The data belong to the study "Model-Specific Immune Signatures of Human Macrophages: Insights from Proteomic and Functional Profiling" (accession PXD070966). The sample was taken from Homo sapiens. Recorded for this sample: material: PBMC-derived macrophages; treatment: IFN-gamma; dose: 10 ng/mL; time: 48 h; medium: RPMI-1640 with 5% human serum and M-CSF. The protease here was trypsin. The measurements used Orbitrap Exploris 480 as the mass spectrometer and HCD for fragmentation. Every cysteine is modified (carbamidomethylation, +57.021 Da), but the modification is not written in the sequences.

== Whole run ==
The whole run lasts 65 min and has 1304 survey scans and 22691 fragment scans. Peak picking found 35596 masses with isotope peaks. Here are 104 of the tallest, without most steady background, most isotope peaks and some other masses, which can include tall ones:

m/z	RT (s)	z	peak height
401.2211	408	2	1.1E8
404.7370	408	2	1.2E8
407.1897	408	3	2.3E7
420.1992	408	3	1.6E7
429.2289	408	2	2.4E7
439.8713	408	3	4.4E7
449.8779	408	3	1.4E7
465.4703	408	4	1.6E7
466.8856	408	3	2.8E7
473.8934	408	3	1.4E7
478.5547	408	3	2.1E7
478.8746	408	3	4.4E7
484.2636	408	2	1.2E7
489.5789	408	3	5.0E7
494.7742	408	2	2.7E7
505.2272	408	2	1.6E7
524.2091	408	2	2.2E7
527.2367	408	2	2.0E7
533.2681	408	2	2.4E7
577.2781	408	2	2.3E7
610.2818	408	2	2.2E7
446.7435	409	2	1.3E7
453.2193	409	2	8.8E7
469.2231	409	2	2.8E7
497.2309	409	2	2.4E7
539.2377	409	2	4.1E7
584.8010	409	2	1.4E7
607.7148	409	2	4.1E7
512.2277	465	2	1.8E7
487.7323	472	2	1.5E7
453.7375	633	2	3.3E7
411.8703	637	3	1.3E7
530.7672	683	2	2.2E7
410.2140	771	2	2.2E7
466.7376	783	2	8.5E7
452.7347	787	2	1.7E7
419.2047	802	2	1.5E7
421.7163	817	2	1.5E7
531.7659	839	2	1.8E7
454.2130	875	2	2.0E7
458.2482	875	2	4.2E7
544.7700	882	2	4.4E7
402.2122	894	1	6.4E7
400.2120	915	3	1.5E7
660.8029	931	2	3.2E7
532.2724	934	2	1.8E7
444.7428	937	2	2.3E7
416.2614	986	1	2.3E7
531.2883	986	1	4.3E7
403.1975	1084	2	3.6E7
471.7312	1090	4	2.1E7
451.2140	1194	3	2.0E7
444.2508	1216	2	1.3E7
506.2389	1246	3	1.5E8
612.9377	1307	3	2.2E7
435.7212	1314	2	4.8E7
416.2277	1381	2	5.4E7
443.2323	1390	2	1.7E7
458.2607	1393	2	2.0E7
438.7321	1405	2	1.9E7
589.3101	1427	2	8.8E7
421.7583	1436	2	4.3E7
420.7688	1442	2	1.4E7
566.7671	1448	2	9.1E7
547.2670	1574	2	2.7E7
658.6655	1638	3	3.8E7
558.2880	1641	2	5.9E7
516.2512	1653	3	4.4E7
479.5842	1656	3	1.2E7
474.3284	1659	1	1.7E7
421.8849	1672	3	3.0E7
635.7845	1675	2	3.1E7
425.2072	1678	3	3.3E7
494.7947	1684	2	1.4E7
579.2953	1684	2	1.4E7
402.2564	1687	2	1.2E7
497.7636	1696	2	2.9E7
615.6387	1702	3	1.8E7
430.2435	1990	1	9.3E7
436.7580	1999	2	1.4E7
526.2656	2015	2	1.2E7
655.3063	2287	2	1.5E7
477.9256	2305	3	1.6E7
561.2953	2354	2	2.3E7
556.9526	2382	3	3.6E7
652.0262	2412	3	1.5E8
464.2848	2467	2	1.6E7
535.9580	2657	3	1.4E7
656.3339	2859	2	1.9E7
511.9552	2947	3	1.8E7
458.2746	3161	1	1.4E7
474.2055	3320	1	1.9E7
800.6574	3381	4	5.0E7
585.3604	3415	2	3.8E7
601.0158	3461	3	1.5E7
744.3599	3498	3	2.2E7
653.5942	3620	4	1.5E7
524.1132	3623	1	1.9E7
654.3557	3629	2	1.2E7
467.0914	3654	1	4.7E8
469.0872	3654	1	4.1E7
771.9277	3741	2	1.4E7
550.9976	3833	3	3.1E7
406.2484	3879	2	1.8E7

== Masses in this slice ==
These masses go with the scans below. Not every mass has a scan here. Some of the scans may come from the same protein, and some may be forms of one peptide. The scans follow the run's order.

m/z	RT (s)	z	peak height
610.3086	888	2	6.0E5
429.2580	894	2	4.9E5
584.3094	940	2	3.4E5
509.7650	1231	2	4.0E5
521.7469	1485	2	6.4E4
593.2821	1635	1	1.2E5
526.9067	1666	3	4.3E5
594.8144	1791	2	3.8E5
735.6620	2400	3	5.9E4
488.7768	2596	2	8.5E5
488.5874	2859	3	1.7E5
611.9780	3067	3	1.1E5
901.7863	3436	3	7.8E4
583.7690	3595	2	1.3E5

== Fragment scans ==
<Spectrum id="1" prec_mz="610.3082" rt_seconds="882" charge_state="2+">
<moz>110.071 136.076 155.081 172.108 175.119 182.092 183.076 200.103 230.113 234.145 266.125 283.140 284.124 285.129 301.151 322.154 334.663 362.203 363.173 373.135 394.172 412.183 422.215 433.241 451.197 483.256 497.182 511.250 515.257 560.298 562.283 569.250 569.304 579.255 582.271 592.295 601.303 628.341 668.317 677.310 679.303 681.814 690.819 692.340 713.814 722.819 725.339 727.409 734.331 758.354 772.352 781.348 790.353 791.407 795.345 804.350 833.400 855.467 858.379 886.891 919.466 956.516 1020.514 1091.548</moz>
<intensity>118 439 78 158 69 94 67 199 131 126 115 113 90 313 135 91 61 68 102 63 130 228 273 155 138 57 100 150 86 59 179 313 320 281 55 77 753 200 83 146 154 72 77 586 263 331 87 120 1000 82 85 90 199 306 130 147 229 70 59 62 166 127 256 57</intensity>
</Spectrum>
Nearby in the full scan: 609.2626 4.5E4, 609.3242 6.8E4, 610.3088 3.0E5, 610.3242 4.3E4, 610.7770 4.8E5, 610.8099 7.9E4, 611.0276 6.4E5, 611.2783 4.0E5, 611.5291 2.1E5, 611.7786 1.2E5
Sequences that fit:
  QATQVLQEM(ox)R (almost certain, 99%)
Source protein: Pleckstrin homology domain-containing family O member 2 (PLEKHO2, Q8TD55)
Peak identities: precursor-18^2+ (601.303); y5 (692.340); y6 (791.407); y4 (579.255); y8 (1020.514); b4-17 (412.183); y5-64 (628.341); b2 (200.103); y7 (919.466); a2 (172.108); b5-17 (511.250); y3 (451.197); b3 (301.151); y8-64 (956.516); y6-64 (727.409); b3-18 (283.140); b2-18 (182.092); y2 (322.154); b3-17 (284.124); y4-64 (515.257); y7-64 (855.467); y1 (175.119); b2-17 (183.076); y9 (1091.548)

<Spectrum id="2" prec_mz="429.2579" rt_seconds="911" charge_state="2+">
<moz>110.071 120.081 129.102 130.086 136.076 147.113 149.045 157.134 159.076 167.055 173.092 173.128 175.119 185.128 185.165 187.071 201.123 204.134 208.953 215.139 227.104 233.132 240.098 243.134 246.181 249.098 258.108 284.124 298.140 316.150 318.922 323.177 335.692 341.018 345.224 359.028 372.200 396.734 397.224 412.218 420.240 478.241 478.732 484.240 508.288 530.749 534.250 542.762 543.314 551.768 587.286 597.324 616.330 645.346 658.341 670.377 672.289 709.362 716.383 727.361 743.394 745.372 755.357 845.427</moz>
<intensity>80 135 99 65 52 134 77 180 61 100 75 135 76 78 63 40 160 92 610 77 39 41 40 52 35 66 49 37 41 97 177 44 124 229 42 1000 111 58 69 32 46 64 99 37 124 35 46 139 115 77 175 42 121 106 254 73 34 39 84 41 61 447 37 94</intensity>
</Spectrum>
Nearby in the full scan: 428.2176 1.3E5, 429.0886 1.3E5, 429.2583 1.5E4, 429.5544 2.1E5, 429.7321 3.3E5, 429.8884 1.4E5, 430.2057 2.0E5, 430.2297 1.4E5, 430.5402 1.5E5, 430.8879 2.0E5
Sequences that fit: none found

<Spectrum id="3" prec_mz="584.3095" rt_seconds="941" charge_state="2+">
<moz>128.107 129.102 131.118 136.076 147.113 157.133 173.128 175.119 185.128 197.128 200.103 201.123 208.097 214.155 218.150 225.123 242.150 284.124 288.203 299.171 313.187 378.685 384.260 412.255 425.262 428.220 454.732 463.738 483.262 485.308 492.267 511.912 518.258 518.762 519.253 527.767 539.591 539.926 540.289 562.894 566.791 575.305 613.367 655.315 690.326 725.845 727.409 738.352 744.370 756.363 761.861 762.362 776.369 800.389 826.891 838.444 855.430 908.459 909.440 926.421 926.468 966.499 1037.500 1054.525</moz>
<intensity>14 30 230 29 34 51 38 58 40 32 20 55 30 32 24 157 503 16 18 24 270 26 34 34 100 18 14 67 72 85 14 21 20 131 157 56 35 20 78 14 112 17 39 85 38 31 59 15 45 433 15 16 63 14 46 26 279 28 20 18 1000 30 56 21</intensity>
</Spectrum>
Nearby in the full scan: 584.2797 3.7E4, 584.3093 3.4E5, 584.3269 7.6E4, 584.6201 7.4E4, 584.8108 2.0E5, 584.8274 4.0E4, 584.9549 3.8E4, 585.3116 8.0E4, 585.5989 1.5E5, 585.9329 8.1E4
Sequences that fit:
  LQAVTDDHIR (almost certain, 99%)
Source protein: Flavin reductase (NADPH) (BLVRB, P30043)
Peak identities: y8 (926.468); b2 (242.150); y6 (756.363); y7 (855.430); b3 (313.187); b2-17 (225.123); y9-17^2+ (519.253); y9-18^2+ (518.762); y3 (425.262); y5 (655.315); y4 (540.289); y8^2+ (463.738); y1 (175.119); y9-17 (1037.500); y9^2+ (527.767); internal-VT (201.123); internal-VT-28 (173.128); a4 (384.260); b4 (412.255); a2 (214.155); y8-18 (908.459); y6^2+ (378.685); internal-QAV (299.171); y9 (1054.525); internal-QA (200.103); y8-17 (909.440); y2 (288.203); y7^2+ (428.220); precursor-18^2+ (575.305); y6-18 (738.352); y8-18^2+ (454.732)

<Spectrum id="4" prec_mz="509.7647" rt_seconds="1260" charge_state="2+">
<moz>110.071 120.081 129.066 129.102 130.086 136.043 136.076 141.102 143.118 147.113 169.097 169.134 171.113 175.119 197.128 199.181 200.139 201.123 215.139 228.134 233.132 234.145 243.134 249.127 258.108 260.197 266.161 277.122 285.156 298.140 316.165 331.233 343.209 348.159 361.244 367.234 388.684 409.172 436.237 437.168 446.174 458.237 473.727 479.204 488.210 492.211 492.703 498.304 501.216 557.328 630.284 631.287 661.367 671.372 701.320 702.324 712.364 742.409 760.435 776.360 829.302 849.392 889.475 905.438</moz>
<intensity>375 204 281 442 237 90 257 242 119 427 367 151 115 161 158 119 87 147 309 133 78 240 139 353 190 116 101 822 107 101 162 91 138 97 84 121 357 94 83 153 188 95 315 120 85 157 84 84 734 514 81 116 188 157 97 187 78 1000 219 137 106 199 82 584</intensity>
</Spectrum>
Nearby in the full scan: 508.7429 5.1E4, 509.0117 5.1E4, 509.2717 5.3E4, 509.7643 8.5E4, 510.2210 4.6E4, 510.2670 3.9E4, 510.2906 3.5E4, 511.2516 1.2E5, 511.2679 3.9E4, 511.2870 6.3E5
Sequences that fit:
  LM(diox)ANPEALK (highly likely, 90%)
Source protein: Guanylate-binding protein 1 (GBP1, P32455)
Peak identities: y7 (742.409); b2 (277.122); y8 (905.438); y5 (557.328); y1-18 (129.102); y1 (147.113); a2 (249.127); y1-17 (130.086); y6 (671.372); y2 (260.197); internal-PEA (298.140); b3 (348.159); y3 (331.233)

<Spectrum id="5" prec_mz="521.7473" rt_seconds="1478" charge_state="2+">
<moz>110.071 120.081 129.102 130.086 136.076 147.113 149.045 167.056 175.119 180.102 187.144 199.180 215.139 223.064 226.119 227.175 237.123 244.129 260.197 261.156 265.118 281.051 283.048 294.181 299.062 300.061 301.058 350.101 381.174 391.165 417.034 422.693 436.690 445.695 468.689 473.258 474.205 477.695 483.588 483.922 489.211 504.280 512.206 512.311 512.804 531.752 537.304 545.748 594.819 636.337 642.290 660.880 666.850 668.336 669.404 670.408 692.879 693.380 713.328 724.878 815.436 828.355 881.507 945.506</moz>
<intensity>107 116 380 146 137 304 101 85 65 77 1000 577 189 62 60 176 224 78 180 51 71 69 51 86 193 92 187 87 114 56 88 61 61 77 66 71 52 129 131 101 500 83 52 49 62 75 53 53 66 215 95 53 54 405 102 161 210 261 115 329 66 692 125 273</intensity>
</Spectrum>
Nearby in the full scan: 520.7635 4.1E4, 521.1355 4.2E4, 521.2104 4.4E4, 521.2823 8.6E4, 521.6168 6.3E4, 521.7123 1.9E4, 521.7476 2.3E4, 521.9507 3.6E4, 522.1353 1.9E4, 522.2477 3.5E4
Sequences that fit:
  TLDAM(diox)AFNK (highly likely, 90%)
Source protein: Beta-hexosaminidase subunit beta (HEXB, P07686)
Peak identities: a2 (187.144); y7 (828.355); y1-18 (129.102); y1 (147.113); b2 (215.139); y1-17 (130.086); immonium F (120.081); y6 (713.328); y5 (642.290); internal-DAM(diox) (350.101); y2-17 (244.129); y2 (261.156)

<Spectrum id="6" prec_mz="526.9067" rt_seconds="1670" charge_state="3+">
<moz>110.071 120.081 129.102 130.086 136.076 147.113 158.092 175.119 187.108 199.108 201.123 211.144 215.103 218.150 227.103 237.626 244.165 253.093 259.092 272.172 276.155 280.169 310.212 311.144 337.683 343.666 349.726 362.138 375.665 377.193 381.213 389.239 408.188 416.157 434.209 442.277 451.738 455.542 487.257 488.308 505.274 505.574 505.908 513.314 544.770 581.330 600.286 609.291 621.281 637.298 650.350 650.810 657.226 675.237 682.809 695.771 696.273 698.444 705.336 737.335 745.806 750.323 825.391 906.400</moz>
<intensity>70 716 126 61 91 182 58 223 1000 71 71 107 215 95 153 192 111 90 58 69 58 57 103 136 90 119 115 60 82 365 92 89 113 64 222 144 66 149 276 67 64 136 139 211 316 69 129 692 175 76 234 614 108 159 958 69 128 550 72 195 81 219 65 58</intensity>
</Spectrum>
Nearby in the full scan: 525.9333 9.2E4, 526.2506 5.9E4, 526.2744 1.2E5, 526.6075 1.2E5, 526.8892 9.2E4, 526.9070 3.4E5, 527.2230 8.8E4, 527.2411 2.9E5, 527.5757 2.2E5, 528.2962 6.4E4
Sequences that fit:
  DVM(ox)EDAVEDRLDR (almost certain, 99%)
Source protein: Syntaxin-binding protein 2 (STXBP2, Q15833)
Peak identities: a2 (187.108); y11^2+ (682.809); y10^2+ (609.291); y11-64^2+ (650.810); y9^2+ (544.770); y8^2+ (487.257); y1 (175.119); b2 (215.103); y11^3+ (455.542); precursor-64^3+ M+1 (505.908); precursor-64^3+ (505.574); y10-18^2+ (600.286); y5^2+ (337.683); y7^2+ (451.738); b3 (362.138); y1-17 (158.092); y4^2+ (280.169)

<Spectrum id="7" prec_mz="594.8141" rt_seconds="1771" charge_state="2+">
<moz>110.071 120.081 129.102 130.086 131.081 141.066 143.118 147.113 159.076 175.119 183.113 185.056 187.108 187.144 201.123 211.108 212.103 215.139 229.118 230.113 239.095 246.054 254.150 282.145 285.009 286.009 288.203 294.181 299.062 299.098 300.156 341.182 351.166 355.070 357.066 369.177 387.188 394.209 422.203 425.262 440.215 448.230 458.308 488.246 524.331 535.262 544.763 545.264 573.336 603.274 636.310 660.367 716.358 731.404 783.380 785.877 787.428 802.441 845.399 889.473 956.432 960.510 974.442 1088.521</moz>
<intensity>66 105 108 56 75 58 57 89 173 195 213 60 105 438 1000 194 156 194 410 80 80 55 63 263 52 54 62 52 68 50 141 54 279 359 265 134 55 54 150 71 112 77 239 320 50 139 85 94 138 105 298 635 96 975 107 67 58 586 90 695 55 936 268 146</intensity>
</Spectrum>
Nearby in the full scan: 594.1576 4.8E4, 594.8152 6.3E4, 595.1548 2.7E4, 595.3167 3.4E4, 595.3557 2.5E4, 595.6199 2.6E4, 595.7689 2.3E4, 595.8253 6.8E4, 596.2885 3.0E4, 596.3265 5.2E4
Sequences that fit:
  EVASAASDGLLR (almost certain, 99%)
Source protein: Pleckstrin homology domain-containing family O member 2 (PLEKHO2, Q8TD55)
Peak identities: a2 (201.123); y7 (731.404); y10 (960.510); y9 (889.473); y6 (660.367); y8 (802.441); b2 (229.118); b3-18 (282.145); y4 (458.308); y1 (175.119); b2-18 (211.108); internal-AS (159.076); internal-ASA-18 (212.103); b3 (300.156); y5 (573.336); b4-18 (369.177); b5-18 (440.215); internal-ASA (230.113); internal-AS-28 (131.081); y2 (288.203); internal-AS-18 (141.066); b4 (387.188)

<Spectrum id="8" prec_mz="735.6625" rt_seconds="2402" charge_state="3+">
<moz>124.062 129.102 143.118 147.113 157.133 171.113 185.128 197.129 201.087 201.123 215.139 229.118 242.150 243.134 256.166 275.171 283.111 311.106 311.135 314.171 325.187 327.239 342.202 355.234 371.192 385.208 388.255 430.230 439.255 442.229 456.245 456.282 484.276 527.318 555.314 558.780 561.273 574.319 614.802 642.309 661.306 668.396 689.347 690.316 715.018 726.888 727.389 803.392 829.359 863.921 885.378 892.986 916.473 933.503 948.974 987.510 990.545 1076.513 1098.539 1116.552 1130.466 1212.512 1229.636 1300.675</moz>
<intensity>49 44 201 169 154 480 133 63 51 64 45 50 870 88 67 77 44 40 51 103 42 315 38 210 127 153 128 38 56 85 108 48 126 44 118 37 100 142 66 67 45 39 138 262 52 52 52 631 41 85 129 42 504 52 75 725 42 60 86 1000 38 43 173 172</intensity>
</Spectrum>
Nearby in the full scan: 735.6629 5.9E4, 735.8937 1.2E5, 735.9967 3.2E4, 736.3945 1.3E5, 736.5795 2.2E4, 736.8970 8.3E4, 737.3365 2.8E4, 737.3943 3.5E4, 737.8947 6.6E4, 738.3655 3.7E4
Sequences that fit:
  (ac)-ASEIHM(ox)TGPM(ox)CLIENTNGR (highly likely, 90%)
Source protein: Guanylate-binding protein 1 (GBP1, P32455)
Peak identities: y7 (803.392); y8 (916.473); y6 (690.316); b8 (885.378); y5 (561.273); y9 (1076.513); b2 (201.087)

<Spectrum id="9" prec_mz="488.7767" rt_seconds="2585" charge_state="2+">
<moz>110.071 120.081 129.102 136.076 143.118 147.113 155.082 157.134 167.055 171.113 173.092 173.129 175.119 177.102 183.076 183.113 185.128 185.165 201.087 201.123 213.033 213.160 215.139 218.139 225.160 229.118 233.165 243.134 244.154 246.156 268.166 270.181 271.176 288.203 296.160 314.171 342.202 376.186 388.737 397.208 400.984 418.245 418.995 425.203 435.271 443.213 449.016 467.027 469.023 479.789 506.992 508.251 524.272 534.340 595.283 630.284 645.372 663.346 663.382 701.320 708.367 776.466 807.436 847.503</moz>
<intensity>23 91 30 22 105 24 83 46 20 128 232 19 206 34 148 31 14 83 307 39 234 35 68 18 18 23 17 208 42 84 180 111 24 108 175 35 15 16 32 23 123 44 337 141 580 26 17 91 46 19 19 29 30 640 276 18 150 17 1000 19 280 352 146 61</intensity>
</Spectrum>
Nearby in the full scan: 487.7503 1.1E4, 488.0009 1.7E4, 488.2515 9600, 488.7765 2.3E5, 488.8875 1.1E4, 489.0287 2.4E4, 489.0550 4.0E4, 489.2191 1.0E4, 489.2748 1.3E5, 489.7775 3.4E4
Sequences that fit:
  EAIEVFIR (almost certain, 99%)
Source protein: Guanylate-binding protein 1 (GBP1, P32455)
Peak identities: y5 (663.382); y4 (534.340); y3 (435.271); y6 (776.466); b2 (201.087); a2 (173.092); internal-IE (243.134); y1 (175.119); b3-18 (296.160); y5-18 (645.372); b2-18 (183.076); b4-18 (425.203); y2 (288.203); immonium F (120.081); internal-IE-28 (215.139); y7 (847.503); internal-AI-28 (157.134); y3-17 (418.245); internal-EV-28 (201.123); b3 (314.171); y6^2+ (388.737); b5-18 (524.272); b4 (443.213); y2-17 (271.176); internal-EV (229.118); internal-EVF (376.186); internal-IEV (342.202); internal-AI (185.128)

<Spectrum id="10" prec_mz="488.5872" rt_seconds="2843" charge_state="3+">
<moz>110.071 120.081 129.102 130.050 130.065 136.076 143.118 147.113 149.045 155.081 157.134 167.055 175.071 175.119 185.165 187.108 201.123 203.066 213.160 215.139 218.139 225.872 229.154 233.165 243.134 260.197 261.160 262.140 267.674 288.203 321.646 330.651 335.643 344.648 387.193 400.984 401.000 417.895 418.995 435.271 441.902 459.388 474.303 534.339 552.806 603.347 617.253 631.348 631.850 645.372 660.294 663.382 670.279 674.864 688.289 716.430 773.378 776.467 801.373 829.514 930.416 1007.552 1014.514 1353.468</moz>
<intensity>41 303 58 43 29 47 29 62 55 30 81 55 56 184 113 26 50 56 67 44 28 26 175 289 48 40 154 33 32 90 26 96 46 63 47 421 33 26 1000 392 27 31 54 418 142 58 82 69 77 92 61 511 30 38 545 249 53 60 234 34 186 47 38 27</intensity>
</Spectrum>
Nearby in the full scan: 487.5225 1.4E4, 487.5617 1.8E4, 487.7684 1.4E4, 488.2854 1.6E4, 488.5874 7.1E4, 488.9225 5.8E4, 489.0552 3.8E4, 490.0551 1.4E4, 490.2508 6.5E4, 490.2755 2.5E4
Compared with scan 9, the neutral mass is about 487.20 Da heavier. Shared peaks include that scan's y1, y2, y3, y4, y5 and y6. Shifted by that mass: scan 9's b2 to 688.289 (b6 here), b3 to 801.373 (b7 here), b4 to 930.416 (b8 here).
Sequences that fit:
  DSEREAIEVFIR (almost certain, 99%)
Source protein: Guanylate-binding protein 1 (GBP1, P32455)
Peak identities: b6 (688.289); y5 (663.382); y4 (534.339); y3 (435.271); immonium F (120.081); internal-FI-28 (233.165); b7 (801.373); b8 (930.416); y1 (175.119); internal-FI (261.160); y5-18 (645.372); y2 (288.203); b5 (617.253); y10^2+ M+1 (631.850); y10^2+ (631.348); b6^2+ (344.648); a6 (660.294); y6 (776.467); b2 (203.066); a2 (175.071); a7 (773.378); internal-IE (243.134); b6-18^2+ (335.643); internal-IE-28 (215.139); y11^2+ (674.864); y4^2+ (267.674); b6-18 (670.279); y3^2+ (218.139)

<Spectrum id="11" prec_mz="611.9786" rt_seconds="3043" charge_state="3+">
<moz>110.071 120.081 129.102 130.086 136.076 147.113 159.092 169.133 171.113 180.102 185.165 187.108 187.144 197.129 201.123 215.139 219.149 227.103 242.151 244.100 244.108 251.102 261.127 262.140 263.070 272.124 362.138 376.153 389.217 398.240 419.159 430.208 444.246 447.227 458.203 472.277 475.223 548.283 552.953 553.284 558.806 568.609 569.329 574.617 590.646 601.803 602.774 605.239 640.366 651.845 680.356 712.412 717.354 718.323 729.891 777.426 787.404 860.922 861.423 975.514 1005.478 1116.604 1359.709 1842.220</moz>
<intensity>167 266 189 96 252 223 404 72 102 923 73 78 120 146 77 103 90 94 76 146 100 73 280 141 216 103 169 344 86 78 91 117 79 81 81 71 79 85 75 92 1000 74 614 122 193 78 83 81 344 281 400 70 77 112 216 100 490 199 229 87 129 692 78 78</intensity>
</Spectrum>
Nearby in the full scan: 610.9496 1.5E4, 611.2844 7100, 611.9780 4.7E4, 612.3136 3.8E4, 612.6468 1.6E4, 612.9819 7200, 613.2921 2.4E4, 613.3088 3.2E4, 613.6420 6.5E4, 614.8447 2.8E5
Sequences that fit:
  IM(ox)DVGWPELHAPPLDK (almost certain, 99%)
Source protein: Tensin-3 (TNS3, Q68CZ2)
Peak identities: y10^2+ (558.806); y10 (1116.604); y5 (569.329); y14^2+ (787.404); immonium W (159.092); y12^2+ (680.356); b3 (376.153); y6 (640.366); y11^2+ (651.845); b2 (261.127); y15^2+ M+1 (861.423); y1 (147.113); y13^2+ (729.891); internal-M(ox)D (263.070); y15^2+ (860.922); precursor-64^3+ (590.646); y1-18 (129.102); internal-M(ox)DV (362.138); immonium H (110.071); b2-64 (197.129); y2 (262.140); b6 (718.323); internal-DVG (272.124); internal-GW (244.108); y7 (777.426); y1-17 (130.086); internal-PE (227.103); internal-M(ox)DVG (419.159); y7^2+ (389.217); internal-PELHA (548.283); a4 (447.227); internal-DVGW (458.203); b4 (475.223); y12 (1359.709); y4 (472.277)

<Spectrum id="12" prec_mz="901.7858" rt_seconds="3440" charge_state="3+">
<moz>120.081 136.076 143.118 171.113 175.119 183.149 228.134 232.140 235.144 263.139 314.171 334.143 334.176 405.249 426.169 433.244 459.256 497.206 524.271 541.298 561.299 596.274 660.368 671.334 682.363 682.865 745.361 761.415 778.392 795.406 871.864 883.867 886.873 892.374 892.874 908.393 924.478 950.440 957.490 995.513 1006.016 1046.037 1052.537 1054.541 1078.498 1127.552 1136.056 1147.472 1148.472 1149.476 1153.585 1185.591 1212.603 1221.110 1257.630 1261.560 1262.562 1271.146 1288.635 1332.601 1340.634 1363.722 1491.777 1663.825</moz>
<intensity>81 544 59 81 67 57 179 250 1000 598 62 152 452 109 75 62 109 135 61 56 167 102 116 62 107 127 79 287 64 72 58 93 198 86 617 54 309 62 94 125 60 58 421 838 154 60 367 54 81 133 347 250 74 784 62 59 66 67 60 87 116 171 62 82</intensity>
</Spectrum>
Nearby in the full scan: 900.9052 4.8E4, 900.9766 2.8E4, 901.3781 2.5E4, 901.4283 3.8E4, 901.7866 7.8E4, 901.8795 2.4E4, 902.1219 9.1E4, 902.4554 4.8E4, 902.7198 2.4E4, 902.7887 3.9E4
Sequences that fit:
  YVAVM(diox)PPHIGDQPLTGAYTVTLDGR (highly likely, 90%)
Source protein: Flavin reductase (NADPH) (BLVRB, P30043)
Peak identities: a2 (235.144); y20^2+ (1054.541); y23^2+ (1221.110); b2 (263.139); immonium Y (136.076); b3 (334.176); y10 (1052.537); y21^2+ (1136.056); y11 (1153.585); y8 (924.478); y7 (761.415); y2 (232.140); y22^2+ (1185.591); y13 (1363.722); y5 (561.299); internal-AVM(diox) (334.143); y13^2+ M+1 (682.865); y9 (995.513); b12 (1340.634); y6 (660.368); a4 (405.249); y13^2+ (682.363); b5 (596.274); y18^2+ (957.490); y16 (1663.825); internal-VA (171.113); y23-17^2+ (1212.603); y1 (175.119); y14 (1491.777); b4 (433.244); y21-17^2+ (1127.552); y19^2+ (1006.016); internal-VA-28 (143.118); y20-17^2+ (1046.037)

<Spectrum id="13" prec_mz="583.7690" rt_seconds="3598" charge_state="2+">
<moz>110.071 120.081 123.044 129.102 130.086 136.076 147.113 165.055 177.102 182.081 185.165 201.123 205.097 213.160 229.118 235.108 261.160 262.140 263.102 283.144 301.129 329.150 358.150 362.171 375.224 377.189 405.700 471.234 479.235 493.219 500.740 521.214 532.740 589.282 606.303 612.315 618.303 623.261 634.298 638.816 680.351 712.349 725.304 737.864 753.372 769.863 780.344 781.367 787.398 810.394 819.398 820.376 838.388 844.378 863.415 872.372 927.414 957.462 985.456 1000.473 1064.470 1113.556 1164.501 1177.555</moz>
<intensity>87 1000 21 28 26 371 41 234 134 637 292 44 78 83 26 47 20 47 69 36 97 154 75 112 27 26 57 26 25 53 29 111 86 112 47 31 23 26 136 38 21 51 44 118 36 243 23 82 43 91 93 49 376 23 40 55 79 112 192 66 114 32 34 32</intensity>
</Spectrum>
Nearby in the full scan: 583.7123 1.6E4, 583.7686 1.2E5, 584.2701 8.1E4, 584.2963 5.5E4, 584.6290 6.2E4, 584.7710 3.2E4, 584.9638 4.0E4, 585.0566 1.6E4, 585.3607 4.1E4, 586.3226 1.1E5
Sequences that fit:
  YHGYIFGFY (almost certain, 99%)
Source protein: Beta-hexosaminidase subunit beta (HEXB, P07686)
Peak identities: immonium F (120.081); y1 (182.081); b7 (838.388); immonium Y (136.076); b8 (985.456); y2 (329.150); b5 (634.298); internal-FG-28 (177.102); a8 (957.462); b4 (521.214); b2 (301.129); a7 (810.394); immonium H (110.071); b6 (781.367); internal-FG (205.097); b3 (358.150); a4 (493.219); b7-18 (820.376); a5 (606.303); a6 (753.372); internal-HGYI (471.234); internal-IF (261.160)

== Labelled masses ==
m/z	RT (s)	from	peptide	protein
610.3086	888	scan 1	QATQVLQEM(ox)R	PLEKHO2
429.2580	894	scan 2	not assigned	-
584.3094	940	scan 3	LQAVTDDHIR	BLVRB
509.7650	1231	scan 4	LM(diox)ANPEALK	GBP1
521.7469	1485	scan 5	TLDAM(diox)AFNK	HEXB
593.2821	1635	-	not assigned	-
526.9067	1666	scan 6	DVM(ox)EDAVEDRLDR	STXBP2
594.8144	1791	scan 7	EVASAASDGLLR	PLEKHO2
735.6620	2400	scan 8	(ac)-ASEIHM(ox)TGPM(ox)CLIENTNGR	GBP1
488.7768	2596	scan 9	EAIEVFIR	GBP1
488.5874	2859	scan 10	DSEREAIEVFIR	GBP1
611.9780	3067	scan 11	IM(ox)DVGWPELHAPPLDK	TNS3
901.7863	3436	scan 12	YVAVM(diox)PPHIGDQPLTGAYTVTLDGR	BLVRB
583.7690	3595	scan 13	YHGYIFGFY	HEXB

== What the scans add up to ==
- Scans 1 and 7: 2 peptides of Pleckstrin homology domain-containing family O member 2 (PLEKHO2, Q8TD55). These scans cover residues 161-172 and 453-462 of its 490 residues.
- Scans 3 and 12: 2 peptides of Flavin reductase (NADPH) (BLVRB, P30043). These scans cover residues 125-134 and 146-170 of its 206 residues.
- Scans 4, 8, 9 and 10: 4 peptides of Guanylate-binding protein 1 (GBP1, P32455). These scans cover residues 2-29 and 359-370 of its 592 residues.
- Scans 5 and 13: 2 peptides of Beta-hexosaminidase subunit beta (HEXB, P07686). These scans cover residues 101-109 and 222-230 of its 556 residues.